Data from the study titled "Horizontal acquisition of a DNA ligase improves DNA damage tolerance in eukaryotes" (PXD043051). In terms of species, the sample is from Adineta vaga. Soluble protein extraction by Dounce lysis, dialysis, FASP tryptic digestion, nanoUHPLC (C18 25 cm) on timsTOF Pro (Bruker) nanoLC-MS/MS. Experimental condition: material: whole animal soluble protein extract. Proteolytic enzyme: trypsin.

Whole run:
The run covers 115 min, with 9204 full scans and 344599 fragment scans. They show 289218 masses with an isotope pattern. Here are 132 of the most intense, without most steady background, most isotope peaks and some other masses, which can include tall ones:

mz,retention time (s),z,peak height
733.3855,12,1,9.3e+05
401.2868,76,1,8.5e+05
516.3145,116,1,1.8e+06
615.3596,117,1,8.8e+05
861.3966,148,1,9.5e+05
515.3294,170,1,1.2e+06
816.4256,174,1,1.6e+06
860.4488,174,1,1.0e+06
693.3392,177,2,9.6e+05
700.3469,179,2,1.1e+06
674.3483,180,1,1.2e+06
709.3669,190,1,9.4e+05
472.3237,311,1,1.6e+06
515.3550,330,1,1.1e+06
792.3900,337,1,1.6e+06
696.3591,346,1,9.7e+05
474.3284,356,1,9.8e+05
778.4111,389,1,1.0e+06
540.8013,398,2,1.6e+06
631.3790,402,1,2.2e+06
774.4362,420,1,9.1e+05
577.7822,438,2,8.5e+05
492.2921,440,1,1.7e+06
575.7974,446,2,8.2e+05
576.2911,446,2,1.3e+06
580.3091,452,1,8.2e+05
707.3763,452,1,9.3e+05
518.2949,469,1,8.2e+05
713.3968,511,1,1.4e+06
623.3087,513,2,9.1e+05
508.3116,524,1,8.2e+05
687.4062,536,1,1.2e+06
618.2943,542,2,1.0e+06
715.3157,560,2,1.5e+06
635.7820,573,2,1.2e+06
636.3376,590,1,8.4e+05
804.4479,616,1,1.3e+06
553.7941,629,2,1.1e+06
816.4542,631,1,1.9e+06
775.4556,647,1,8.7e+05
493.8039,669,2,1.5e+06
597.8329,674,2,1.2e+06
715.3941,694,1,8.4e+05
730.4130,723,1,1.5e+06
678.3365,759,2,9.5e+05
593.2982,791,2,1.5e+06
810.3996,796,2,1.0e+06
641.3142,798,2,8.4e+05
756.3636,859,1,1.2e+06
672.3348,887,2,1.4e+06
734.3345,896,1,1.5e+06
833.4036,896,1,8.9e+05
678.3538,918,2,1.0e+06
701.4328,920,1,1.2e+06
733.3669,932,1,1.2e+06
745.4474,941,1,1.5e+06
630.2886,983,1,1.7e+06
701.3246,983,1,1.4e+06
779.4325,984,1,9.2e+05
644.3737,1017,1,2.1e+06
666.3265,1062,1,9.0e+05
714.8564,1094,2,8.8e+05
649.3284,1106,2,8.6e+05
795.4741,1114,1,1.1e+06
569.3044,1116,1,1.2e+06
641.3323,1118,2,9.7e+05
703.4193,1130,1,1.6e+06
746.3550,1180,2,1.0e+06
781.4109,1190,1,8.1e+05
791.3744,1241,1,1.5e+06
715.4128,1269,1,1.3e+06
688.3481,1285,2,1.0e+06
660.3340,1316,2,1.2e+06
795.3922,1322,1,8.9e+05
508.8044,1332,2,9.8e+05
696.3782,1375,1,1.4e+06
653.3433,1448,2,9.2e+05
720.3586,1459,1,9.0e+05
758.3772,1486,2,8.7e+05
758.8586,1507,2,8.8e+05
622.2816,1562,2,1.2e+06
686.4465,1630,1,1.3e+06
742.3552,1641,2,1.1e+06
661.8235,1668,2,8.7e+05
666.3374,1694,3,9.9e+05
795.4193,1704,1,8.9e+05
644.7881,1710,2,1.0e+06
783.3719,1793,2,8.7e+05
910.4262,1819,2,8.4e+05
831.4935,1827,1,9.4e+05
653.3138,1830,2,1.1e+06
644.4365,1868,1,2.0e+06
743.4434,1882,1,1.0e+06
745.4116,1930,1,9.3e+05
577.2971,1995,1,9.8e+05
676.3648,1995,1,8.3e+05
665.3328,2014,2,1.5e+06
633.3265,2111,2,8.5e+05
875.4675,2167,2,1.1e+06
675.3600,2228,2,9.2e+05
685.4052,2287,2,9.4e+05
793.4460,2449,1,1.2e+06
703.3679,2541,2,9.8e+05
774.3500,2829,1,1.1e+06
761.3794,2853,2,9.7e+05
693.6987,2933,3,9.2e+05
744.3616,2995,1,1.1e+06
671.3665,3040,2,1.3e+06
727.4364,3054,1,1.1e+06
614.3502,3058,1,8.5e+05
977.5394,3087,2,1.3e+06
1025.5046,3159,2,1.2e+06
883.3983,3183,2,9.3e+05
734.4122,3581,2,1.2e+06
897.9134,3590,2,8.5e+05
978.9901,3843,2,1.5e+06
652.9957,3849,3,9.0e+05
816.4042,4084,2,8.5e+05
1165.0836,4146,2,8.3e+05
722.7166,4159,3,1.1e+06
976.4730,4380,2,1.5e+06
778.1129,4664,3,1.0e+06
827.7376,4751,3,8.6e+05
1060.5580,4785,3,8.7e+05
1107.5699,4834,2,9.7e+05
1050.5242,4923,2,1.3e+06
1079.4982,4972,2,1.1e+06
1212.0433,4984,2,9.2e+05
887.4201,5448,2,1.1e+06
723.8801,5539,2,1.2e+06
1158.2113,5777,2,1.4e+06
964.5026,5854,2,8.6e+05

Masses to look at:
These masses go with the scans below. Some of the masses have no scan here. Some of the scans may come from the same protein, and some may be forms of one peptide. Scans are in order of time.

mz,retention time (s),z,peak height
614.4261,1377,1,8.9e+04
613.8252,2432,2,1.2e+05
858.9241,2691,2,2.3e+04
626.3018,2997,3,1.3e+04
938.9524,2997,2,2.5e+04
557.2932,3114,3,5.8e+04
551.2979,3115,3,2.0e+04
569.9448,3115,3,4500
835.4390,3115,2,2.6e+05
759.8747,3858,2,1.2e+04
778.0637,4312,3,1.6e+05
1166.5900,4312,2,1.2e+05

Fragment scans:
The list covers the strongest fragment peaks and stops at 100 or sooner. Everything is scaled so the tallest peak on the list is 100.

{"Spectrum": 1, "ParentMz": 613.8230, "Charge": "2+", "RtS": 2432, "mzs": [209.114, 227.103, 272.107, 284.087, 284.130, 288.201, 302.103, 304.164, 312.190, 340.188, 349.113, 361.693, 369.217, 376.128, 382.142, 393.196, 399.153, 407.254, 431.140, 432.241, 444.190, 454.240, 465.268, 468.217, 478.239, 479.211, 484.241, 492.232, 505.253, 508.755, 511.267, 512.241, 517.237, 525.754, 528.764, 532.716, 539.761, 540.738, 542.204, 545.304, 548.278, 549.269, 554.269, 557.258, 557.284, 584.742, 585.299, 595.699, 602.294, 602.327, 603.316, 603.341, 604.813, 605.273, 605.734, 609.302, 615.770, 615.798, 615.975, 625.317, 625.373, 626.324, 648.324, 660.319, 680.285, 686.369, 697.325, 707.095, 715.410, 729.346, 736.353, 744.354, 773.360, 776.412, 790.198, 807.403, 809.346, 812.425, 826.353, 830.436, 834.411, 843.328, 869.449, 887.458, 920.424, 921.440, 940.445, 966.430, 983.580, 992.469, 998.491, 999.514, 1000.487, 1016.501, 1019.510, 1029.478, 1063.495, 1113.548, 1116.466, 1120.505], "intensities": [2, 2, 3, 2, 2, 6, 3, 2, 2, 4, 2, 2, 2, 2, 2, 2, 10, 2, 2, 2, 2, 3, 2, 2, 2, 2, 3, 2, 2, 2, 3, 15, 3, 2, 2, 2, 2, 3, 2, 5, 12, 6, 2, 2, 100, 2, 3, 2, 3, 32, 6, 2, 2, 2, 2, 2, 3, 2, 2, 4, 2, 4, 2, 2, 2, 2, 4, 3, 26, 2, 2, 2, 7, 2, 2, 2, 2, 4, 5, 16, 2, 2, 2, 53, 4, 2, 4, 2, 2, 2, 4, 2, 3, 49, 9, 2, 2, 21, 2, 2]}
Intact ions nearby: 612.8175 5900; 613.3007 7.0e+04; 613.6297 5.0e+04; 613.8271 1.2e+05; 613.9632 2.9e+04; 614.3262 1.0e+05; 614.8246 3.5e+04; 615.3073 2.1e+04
Interpretation: LPEGDLGQEIR
Est. probability: 99%
Peak annotations: 288.20 = y_2, 545.30 = y_4, 602.33 = y_5, 715.41 = y_6, 830.44 = y_7, 887.46 = y_8, 1016.50 = y_9, 508.76 = y_9++, 1113.55 = y_10, 557.28 = y_10++, 340.19 = b_3, 625.32 = b_6, 585.30 = y_5-NH3, 812.43 = y_7-H2O, 869.45 = y_8-H2O, 998.49 = y_9-H2O, 548.28 = y_10-H2O++, 921.44 = b_9-H2O, 312.19 = a_3, 604.81 = precursor-H2O++, 227.10 = PE internal, 399.15 = PEGD internal

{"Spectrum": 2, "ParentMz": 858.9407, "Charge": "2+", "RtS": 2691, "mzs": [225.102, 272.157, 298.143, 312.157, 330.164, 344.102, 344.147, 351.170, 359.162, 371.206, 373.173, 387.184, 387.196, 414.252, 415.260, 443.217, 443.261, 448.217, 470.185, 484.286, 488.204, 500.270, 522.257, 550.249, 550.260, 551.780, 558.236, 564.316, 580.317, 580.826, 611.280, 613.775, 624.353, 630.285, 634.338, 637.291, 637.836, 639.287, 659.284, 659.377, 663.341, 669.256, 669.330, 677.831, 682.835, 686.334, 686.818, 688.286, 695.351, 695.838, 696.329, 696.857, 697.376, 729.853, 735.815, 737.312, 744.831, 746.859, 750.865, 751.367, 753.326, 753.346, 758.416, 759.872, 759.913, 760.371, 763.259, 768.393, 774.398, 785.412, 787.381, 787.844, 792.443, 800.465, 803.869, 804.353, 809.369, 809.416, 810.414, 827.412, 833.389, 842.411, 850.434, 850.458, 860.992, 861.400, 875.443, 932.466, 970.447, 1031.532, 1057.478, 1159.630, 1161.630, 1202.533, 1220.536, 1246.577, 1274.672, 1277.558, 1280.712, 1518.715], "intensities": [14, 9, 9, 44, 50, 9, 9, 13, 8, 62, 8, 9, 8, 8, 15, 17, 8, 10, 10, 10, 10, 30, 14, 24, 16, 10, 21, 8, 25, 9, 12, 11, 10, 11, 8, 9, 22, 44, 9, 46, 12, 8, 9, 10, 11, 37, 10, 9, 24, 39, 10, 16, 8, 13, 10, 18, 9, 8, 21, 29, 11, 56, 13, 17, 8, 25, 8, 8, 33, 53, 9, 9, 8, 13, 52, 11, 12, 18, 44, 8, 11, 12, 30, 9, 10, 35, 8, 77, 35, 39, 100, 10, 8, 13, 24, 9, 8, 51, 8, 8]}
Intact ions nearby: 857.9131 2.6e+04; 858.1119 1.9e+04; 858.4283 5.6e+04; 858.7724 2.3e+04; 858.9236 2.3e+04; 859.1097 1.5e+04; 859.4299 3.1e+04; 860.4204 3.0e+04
Interpretation: VVEDDKVGTDLLEER
Est. probability: 99%
Peak annotations: 659.38 = y_5, 774.40 = y_6, 875.44 = y_7, 932.47 = y_8, 1031.53 = y_9, 1159.63 = y_10, 580.32 = y_10++, 1274.67 = y_11, 637.84 = y_11++, 695.35 = y_12++, 1518.72 = y_13, 759.87 = y_13++, 809.42 = y_14++, 443.22 = b_4, 558.24 = b_5, 686.33 = b_6, 785.41 = b_7, 842.41 = b_8, 750.87 = y_13-H2O++, 751.37 = y_13-NH3++, 850.43 = precursor-NH3++, 312.16 = TDL-H2O internal, 330.16 = TDL internal, 344.15 = VED internal, 373.17 = VGTD internal, 387.18 = GTDL internal, 760.37 = y_13++ iso1

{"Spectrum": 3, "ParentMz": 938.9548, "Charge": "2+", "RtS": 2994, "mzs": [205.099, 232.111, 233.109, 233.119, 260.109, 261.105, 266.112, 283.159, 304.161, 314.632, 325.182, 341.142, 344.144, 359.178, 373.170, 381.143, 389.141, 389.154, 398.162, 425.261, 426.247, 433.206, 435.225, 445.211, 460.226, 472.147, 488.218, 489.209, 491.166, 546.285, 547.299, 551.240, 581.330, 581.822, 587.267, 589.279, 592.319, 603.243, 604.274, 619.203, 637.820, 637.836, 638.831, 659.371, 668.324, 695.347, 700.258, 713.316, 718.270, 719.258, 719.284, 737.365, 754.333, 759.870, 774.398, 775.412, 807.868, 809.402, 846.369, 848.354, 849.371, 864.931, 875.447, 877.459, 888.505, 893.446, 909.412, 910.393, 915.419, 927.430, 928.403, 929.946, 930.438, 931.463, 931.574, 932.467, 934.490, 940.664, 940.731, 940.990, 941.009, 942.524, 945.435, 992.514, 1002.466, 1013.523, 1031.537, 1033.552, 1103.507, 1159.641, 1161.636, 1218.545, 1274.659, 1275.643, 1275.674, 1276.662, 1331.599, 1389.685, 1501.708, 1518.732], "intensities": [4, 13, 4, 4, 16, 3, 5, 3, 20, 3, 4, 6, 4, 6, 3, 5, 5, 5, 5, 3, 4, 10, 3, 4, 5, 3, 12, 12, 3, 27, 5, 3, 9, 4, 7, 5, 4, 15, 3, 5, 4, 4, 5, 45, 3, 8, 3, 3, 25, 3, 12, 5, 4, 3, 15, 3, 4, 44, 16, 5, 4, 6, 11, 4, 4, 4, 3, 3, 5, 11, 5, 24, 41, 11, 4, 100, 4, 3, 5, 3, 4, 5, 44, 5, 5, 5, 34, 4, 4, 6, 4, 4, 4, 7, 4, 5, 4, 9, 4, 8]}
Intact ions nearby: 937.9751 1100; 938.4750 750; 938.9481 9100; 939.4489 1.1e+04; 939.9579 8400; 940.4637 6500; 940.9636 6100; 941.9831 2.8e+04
Compared with scan 2, the neutral mass is about 160.03 Da heavier. The peaks in common include that scan's y_9, y_10, y_11, y_11++, y_12++, y_13, y_13++ and y_14++. Moved by the same mass: that scan's b_4 to 603.24 (b_5 here), b_5 to 718.27 (b_6 here), b_6 to 846.37 (b_7 here), b_7 to 945.44 (b_8 here).
Interpretation: C[Carbamidomethyl]VVEDDKVGTDLLEER
Est. probability: 99%
Peak annotations: 304.16 = y_2, 433.21 = y_3, 546.29 = y_4, 659.37 = y_5, 774.40 = y_6, 875.45 = y_7, 932.47 = y_8, 1031.54 = y_9, 1159.64 = y_10, 1274.66 = y_11, 637.84 = y_11++, 1389.69 = y_12, 695.35 = y_12++, 1518.73 = y_13, 759.87 = y_13++, 809.40 = y_14++, 260.11 = b_2, 359.18 = b_3, 488.22 = b_4, 603.24 = b_5, 718.27 = b_6, 846.37 = b_7, 945.44 = b_8, 1002.47 = b_9, 1103.51 = b_10, 1218.55 = b_11, 1331.60 = b_12, 1013.52 = y_9-H2O, 1501.71 = y_13-NH3, 700.26 = b_6-H2O, 927.43 = b_8-H2O, 928.40 = b_8-NH3, 232.11 = a_2, 460.23 = a_4, 929.95 = precursor-H2O++, 930.44 = precursor-NH3++, 344.14 = VED internal, 373.17 = VGTD internal

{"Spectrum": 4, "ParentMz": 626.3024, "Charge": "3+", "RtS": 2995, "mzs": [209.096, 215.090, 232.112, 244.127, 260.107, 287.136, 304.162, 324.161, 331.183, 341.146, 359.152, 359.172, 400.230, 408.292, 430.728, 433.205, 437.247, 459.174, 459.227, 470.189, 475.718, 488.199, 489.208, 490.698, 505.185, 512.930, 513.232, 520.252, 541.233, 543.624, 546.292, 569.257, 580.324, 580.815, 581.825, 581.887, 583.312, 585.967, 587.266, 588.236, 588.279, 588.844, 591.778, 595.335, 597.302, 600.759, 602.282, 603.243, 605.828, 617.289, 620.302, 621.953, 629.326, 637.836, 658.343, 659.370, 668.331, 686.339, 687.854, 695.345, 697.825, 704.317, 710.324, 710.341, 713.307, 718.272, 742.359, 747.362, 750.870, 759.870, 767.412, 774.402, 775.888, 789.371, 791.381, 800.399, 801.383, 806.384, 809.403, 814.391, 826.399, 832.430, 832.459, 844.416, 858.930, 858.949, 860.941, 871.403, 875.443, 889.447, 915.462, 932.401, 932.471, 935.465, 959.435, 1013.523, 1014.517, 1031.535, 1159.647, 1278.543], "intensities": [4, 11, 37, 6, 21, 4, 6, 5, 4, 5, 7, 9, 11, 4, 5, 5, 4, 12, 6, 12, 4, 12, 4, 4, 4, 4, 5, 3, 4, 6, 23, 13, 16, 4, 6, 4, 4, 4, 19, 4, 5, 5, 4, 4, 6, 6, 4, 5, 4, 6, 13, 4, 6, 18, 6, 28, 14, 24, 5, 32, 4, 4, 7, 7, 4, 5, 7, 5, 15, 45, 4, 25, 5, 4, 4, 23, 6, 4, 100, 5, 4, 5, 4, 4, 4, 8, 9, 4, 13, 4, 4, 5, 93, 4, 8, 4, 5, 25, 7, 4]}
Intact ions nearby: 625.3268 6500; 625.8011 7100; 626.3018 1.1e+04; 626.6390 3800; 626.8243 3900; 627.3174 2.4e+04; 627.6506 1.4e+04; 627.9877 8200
Same neutral mass as scan 3, in a different charge state and at about the same time. Recurring here: that scan's y_7, y_8, y_9, y_10, y_11++, y_12++, y_13++ and y_14++.
Interpretation: C[Carbamidomethyl]VVEDDKVGTDLLEER
Est. probability: 99%
Peak annotations: 304.16 = y_2, 433.21 = y_3, 546.29 = y_4, 659.37 = y_5, 774.40 = y_6, 875.44 = y_7, 932.47 = y_8, 1031.54 = y_9, 1159.65 = y_10, 580.32 = y_10++, 637.84 = y_11++, 695.35 = y_12++, 759.87 = y_13++, 809.40 = y_14++, 858.93 = y_15++, 260.11 = b_2, 359.17 = b_3, 603.24 = b_5, 718.27 = b_6, 287.14 = y_2-NH3, 1013.52 = y_9-H2O, 1014.52 = y_9-NH3, 629.33 = y_11-NH3++, 686.34 = y_12-H2O++, 750.87 = y_13-H2O++, 800.40 = y_14-H2O++, 600.76 = b_11-H2O++, 232.11 = a_2, 331.18 = a_3, 620.30 = precursor-H2O+++, 244.13 = DK internal, 459.17 = VEDD internal, 488.20 = EDDK internal

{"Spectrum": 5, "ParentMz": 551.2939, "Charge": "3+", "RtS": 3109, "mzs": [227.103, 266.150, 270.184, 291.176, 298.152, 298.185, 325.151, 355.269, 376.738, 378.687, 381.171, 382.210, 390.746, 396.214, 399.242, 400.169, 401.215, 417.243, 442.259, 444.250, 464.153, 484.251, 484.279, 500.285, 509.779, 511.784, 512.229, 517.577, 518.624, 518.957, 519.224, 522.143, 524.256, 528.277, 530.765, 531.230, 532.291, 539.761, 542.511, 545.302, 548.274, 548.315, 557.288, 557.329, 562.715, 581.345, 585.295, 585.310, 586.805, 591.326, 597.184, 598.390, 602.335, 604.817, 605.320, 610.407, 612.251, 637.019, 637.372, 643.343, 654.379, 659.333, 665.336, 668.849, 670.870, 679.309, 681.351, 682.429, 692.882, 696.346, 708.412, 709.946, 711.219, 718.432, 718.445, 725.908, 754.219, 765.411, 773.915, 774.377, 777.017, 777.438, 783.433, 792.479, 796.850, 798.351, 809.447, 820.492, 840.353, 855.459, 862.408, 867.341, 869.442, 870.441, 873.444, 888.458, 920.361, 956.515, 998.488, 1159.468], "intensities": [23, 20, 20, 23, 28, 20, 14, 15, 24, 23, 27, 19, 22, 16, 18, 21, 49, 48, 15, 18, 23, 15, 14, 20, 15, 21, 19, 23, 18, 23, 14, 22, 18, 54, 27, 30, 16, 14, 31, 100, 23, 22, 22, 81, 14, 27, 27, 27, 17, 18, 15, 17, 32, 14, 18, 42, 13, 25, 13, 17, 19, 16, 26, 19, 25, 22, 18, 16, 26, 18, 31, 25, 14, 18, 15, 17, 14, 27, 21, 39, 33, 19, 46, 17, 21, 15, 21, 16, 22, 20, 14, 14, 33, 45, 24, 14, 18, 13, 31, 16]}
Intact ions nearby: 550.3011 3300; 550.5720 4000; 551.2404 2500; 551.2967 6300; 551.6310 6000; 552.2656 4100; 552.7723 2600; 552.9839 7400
Interpretation: SDIKLPEGD[Dehydrated]LGQEIR
Est. probability: 75%
Other possibilities: SDIKLPE[Dehydrated]GDLGQEIR - 10%; none of these - 15%
Peak annotations (best match): 417.24 = y_3, 545.30 = y_4, 602.34 = y_5, 869.44 = y_8, 998.49 = y_9, 548.27 = y_10++, 604.82 = y_11++, 444.25 = b_4, 557.33 = b_5, 654.38 = b_6, 783.43 = b_7, 399.24 = y_3-H2O, 528.28 = y_4-NH3, 585.30 = y_5-NH3, 539.76 = y_10-NH3++, 773.92 = y_14-H2O++, 765.41 = b_7-H2O, 325.15 = GD[Dehydrated]LG internal, 355.27 = IKL internal, 605.32 = y_11++ iso1

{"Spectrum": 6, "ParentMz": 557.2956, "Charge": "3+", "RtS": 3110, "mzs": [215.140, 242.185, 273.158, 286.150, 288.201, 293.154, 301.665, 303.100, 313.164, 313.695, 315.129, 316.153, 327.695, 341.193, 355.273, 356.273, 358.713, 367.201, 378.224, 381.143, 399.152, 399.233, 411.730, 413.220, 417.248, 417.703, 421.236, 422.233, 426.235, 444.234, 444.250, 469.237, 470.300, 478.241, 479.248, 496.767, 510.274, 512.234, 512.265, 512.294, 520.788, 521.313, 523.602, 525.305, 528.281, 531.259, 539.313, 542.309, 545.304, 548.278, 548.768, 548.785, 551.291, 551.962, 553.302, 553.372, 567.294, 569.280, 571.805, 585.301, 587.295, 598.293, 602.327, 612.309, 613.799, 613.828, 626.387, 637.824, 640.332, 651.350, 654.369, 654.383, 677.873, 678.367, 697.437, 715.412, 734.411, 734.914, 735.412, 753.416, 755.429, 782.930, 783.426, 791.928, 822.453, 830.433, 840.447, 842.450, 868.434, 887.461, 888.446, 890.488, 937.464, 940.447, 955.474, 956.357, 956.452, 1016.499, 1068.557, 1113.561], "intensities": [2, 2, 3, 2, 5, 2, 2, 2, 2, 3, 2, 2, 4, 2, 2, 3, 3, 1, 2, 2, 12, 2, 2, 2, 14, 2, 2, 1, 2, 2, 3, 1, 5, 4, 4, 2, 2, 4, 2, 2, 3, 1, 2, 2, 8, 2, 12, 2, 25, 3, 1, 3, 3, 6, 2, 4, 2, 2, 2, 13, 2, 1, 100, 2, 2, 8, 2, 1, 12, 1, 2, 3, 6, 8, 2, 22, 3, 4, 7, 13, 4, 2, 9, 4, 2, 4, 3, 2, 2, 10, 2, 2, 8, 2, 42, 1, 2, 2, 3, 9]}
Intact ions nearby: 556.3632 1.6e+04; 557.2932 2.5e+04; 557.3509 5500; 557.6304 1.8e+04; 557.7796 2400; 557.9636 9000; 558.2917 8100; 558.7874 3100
Against scan 1, the neutral mass is about 443.23 Da heavier. The peaks in common include scan 1's y_2, y_4, y_5, y_6, y_7, y_8, y_9 and y_10. Moved by the same mass: scan 1's b_3 to 783.43 (b_7 here), b_6 to 1068.56 (b_10 here).
Interpretation: SDIKLPEGDLGQEIR
Est. probability: 99%
Peak annotations: 288.20 = y_2, 417.25 = y_3, 545.30 = y_4, 273.16 = y_4++, 602.33 = y_5, 301.67 = y_5++, 715.41 = y_6, 830.43 = y_7, 887.46 = y_8, 444.23 = y_8++, 1016.50 = y_9, 1113.56 = y_10, 613.83 = y_11++, 677.87 = y_12++, 734.41 = y_13++, 791.93 = y_14++, 316.15 = b_3, 444.25 = b_4, 654.38 = b_6, 327.70 = b_6++, 783.43 = b_7, 840.45 = b_8, 955.47 = b_9, 478.24 = b_9++, 1068.56 = b_10, 399.23 = y_3-H2O, 528.28 = y_4-NH3, 585.30 = y_5-NH3, 293.15 = y_5-NH3++, 548.28 = y_10-H2O++, 548.77 = y_10-NH3++, 782.93 = y_14-H2O++, 426.24 = b_4-H2O, 539.31 = b_5-H2O, 937.46 = b_9-H2O, 469.24 = b_9-H2O++, 626.39 = a_6, 755.43 = a_7, 551.29 = precursor-H2O+++, 242.19 = IK internal, 315.13 = GQE internal, 355.27 = IKL internal, 399.15 = PEGD internal, 470.30 = DIKL internal, 512.23 = PEGDL internal, 548.79 = y_10-H2O++ iso1, 734.91 = y_13++ iso1, 735.41 = y_13++ iso2

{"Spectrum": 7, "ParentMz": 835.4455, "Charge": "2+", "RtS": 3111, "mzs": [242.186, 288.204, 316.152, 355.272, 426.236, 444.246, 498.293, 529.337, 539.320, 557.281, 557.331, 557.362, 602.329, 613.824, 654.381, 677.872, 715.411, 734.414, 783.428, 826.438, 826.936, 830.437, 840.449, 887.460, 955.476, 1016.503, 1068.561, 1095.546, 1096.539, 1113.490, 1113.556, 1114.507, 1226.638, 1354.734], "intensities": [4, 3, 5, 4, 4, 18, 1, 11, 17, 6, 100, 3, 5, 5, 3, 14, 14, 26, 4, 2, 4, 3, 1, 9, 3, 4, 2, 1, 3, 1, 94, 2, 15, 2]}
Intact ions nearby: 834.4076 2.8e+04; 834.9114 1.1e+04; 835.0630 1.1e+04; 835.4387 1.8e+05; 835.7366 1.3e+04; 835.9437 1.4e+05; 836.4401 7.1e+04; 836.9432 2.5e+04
The same neutral mass as scan 6, in a different charge state and at about the same time. The peaks in common include that scan's y_6, y_7, y_8, y_9, y_10, y_11++, y_12++ and y_13++.
Interpretation: SDIKLPEGDLGQEIR
Est. probability: 99%
Peak annotations: 288.20 = y_2, 602.33 = y_5, 715.41 = y_6, 830.44 = y_7, 887.46 = y_8, 1016.50 = y_9, 1113.56 = y_10, 557.28 = y_10++, 1226.64 = y_11, 613.82 = y_11++, 1354.73 = y_12, 677.87 = y_12++, 734.41 = y_13++, 316.15 = b_3, 444.25 = b_4, 557.33 = b_5, 654.38 = b_6, 783.43 = b_7, 840.45 = b_8, 955.48 = b_9, 1068.56 = b_10, 1095.55 = y_10-H2O, 1096.54 = y_10-NH3, 426.24 = b_4-H2O, 539.32 = b_5-H2O, 529.34 = a_5, 826.44 = precursor-H2O++, 826.94 = precursor-NH3++, 242.19 = IK internal, 355.27 = IKL internal

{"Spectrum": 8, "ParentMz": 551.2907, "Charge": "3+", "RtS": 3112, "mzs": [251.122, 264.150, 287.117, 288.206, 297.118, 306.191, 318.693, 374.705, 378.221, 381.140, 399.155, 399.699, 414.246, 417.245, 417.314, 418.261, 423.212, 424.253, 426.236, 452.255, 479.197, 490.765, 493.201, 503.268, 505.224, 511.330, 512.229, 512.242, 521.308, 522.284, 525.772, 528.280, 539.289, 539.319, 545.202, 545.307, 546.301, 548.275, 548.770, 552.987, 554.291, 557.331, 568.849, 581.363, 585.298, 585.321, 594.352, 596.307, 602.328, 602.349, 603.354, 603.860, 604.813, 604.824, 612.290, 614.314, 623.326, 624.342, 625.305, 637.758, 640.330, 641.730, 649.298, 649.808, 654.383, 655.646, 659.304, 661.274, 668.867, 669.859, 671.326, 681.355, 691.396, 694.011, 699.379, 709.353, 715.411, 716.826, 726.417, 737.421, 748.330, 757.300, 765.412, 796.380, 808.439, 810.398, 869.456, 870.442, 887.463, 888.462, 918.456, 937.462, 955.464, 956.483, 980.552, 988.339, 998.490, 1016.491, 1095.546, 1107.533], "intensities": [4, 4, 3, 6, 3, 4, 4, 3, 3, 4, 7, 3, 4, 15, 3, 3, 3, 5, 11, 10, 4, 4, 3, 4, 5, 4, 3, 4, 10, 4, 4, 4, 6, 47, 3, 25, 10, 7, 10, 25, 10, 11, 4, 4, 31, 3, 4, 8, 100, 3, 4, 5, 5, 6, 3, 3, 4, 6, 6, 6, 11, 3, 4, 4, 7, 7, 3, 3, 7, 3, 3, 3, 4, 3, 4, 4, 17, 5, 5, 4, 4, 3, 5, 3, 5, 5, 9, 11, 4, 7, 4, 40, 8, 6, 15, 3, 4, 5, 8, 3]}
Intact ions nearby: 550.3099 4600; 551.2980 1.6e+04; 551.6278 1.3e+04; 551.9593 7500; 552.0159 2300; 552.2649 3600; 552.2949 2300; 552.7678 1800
Relative to scan 6, this peptide measures about 18.01 Da lighter. Recurring here: that scan's b_6, y_2, y_3, y_4, y_5, y_6 and y_8. Shifted by that mass, divided by the ion's charge: that scan's b_7 to 765.41, b_9 to 937.46, y_9 to 998.49, y_10 to 1095.55, y_11++ to 604.81.
Interpretation: SDIKLPE[Dehydrated]GDLGQEIR
Est. probability: 70%
Other possibilities: SDIKLPEGD[Dehydrated]LGQEIR - 20%
Peak annotations (best match): 288.21 = y_2, 417.25 = y_3, 545.31 = y_4, 602.33 = y_5, 715.41 = y_6, 887.46 = y_8, 998.49 = y_9, 1095.55 = y_10, 548.28 = y_10++, 604.81 = y_11++, 668.87 = y_12++, 522.28 = y_14+++, 557.33 = b_5, 654.38 = b_6, 765.41 = b_7, 937.46 = b_9, 525.77 = b_10++, 554.29 = b_11++, 528.28 = y_4-NH3, 264.15 = y_4-H2O++, 585.30 = y_5-NH3, 869.46 = y_8-H2O, 870.44 = y_8-NH3, 596.31 = y_11-NH3++, 426.24 = b_4-H2O, 539.32 = b_5-H2O, 318.69 = b_6-H2O++, 737.42 = a_7, 381.14 = PE[Dehydrated]GD internal

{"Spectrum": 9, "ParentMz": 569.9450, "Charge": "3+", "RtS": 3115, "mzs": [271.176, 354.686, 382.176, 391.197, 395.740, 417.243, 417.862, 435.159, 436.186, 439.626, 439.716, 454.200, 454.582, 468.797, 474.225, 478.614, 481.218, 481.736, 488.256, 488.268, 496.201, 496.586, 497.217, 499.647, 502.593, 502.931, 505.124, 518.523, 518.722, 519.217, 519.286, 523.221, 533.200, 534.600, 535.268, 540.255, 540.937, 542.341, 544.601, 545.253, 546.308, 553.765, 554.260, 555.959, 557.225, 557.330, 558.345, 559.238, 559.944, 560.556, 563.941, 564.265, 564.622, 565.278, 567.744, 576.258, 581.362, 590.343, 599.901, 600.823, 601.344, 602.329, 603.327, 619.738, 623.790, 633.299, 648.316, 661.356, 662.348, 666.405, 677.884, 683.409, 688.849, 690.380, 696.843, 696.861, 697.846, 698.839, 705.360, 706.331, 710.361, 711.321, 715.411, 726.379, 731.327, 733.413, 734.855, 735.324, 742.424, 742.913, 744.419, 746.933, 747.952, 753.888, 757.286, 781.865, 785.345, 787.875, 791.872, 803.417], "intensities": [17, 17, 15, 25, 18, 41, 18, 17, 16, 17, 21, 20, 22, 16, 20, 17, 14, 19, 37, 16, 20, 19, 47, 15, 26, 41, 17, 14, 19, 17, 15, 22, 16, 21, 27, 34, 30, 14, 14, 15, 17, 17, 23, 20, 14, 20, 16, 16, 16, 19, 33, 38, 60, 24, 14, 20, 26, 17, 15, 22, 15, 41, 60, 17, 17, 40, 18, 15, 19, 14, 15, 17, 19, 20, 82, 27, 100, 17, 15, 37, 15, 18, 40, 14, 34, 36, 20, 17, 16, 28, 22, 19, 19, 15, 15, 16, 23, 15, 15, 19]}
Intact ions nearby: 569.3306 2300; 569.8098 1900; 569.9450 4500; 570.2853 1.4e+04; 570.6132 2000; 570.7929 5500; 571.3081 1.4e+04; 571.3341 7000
Interpretation: no peptide assigned

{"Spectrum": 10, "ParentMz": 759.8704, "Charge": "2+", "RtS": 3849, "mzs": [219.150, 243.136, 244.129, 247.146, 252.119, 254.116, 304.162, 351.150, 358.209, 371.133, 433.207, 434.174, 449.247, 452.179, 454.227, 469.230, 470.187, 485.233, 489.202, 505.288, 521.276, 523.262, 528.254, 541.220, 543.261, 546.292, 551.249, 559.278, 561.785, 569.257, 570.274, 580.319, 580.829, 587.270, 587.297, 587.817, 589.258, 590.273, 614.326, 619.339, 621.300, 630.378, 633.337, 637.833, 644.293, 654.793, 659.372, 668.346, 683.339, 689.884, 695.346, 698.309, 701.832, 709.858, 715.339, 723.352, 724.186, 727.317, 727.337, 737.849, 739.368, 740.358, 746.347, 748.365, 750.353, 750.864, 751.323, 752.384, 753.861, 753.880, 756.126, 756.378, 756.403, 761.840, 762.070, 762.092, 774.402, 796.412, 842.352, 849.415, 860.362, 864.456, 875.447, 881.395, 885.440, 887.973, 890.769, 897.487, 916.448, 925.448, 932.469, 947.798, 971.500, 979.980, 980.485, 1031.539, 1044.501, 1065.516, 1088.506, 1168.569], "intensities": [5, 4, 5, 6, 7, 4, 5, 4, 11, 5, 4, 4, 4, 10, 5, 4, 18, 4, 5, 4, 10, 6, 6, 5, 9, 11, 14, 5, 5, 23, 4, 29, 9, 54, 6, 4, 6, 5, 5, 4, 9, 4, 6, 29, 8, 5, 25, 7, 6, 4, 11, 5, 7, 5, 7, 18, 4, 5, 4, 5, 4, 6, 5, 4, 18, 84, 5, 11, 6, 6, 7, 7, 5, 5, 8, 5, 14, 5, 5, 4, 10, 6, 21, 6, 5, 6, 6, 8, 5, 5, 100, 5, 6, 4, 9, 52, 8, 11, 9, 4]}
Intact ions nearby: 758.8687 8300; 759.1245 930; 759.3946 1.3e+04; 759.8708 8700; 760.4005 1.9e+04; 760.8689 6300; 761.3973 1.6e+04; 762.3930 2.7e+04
Compared with scan 2, the neutral mass is about 198.14 Da lighter. The peaks in common include that scan's y_5, y_6, y_7, y_8, y_9, y_10++, y_11++ and y_12++. Shifted by that mass: that scan's b_7 to 587.27 (b_5 here).
Interpretation: EDDKVGTDLLEER
Est. probability: 99%
Peak annotations: 304.16 = y_2, 433.21 = y_3, 546.29 = y_4, 659.37 = y_5, 774.40 = y_6, 875.45 = y_7, 932.47 = y_8, 1031.54 = y_9, 580.32 = y_10++, 637.83 = y_11++, 695.35 = y_12++, 587.27 = b_5, 644.29 = b_6, 860.36 = b_8, 470.19 = b_4-H2O, 569.26 = b_5-H2O, 727.32 = b_7-H2O, 842.35 = b_8-H2O, 750.86 = precursor-H2O++, 243.14 = LE internal, 244.13 = DK internal

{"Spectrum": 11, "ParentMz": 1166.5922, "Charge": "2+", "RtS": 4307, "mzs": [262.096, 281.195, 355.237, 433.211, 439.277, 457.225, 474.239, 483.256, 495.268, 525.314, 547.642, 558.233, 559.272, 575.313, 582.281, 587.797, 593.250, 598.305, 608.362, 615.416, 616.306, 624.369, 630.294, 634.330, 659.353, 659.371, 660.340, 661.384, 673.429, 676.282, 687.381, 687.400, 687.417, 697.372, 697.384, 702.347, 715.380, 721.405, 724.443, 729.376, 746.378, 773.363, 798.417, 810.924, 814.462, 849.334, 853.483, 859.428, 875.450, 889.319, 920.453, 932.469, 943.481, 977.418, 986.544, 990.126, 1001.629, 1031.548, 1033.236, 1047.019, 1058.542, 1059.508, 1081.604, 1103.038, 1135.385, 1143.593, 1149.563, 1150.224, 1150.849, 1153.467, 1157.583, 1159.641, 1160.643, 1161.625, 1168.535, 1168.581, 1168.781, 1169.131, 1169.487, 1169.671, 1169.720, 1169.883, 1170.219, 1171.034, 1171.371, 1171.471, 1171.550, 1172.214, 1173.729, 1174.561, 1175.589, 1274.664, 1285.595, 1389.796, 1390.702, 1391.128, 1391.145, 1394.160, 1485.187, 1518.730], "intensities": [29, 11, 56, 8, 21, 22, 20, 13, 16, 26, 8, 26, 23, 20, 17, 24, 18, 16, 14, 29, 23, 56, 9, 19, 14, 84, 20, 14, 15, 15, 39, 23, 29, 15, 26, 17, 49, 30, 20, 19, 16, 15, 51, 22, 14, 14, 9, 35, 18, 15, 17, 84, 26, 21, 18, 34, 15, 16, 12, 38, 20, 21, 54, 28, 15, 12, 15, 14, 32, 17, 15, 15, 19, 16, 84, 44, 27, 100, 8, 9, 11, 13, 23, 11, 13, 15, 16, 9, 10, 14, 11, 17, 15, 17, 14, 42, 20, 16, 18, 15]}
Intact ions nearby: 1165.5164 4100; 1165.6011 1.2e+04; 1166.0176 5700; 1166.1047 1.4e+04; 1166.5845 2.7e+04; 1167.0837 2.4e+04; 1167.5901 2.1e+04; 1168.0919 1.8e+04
Compared with scan 3, this peptide measures about 455.27 Da heavier. The peaks in common include that scan's y_3, y_5, y_7, y_8, y_9, y_10, y_11 and y_13. Shifted by that mass: that scan's b_2 to 715.38 (b_6 here), b_3 to 814.46 (b_7 here), b_4 to 943.48 (b_8 here).
Interpretation: LQITC[Carbamidomethyl]VVEDDKVGTDLLEER
Est. probability: 99%
Peak annotations: 433.21 = y_3, 659.37 = y_5, 875.45 = y_7, 932.47 = y_8, 1031.55 = y_9, 1159.64 = y_10, 1274.66 = y_11, 1518.73 = y_13, 355.24 = b_3, 616.31 = b_5, 715.38 = b_6, 814.46 = b_7, 943.48 = b_8, 729.38 = b_13++, 598.31 = b_5-H2O, 697.37 = b_6-H2O, 1157.58 = precursor-H2O++, 474.24 = ITC[Carbamidomethyl]V internal, 1160.64 = y_10 iso1

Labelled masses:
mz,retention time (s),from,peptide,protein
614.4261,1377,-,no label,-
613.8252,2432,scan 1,LPEGDLGQEIR,a variant or close relative of Eukaryotic translation initiation factor 5A (A0A815ARL5)
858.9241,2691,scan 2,VVEDDKVGTDLLEER,Elongation factor 1-beta (A0A814FG45)
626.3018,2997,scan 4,C[Carbamidomethyl]VVEDDKVGTDLLEER,Elongation factor 1-beta (A0A814FG45)
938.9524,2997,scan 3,C[Carbamidomethyl]VVEDDKVGTDLLEER,Elongation factor 1-beta (A0A814FG45)
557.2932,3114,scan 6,SDIKLPEGDLGQEIR,a variant or close relative of Eukaryotic translation initiation factor 5A (A0A815ARL5)
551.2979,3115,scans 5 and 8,SDIKLPEGD[Dehydrated]LGQEIR (site uncertain),a variant or close relative of Eukaryotic translation initiation factor 5A (A0A815ARL5)
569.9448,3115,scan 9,no label,-
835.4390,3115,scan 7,SDIKLPEGDLGQEIR,a variant or close relative of Eukaryotic translation initiation factor 5A (A0A815ARL5)
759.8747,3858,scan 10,EDDKVGTDLLEER,Elongation factor 1-beta (A0A814FG45)
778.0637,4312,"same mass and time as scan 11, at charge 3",LQITC[Carbamidomethyl]VVEDDKVGTDLLEER,Elongation factor 1-beta (A0A814FG45)
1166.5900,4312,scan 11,LQITC[Carbamidomethyl]VVEDDKVGTDLLEER,Elongation factor 1-beta (A0A814FG45)

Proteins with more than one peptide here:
- Scans 1, 5, 6, 7 and 8: 2 peptides of Eukaryotic translation initiation factor 5A (BJG266_LOCUS18455, A0A815ARL5, Adineta steineri) or of its close relatives.
- Scans 2, 3, 4, 10 and 11: 4 peptides of Elongation factor 1-beta (EDS130_LOCUS13945, A0A814FG45, Adineta ricciae). These scans cover residues 198-217 of its 236 residues.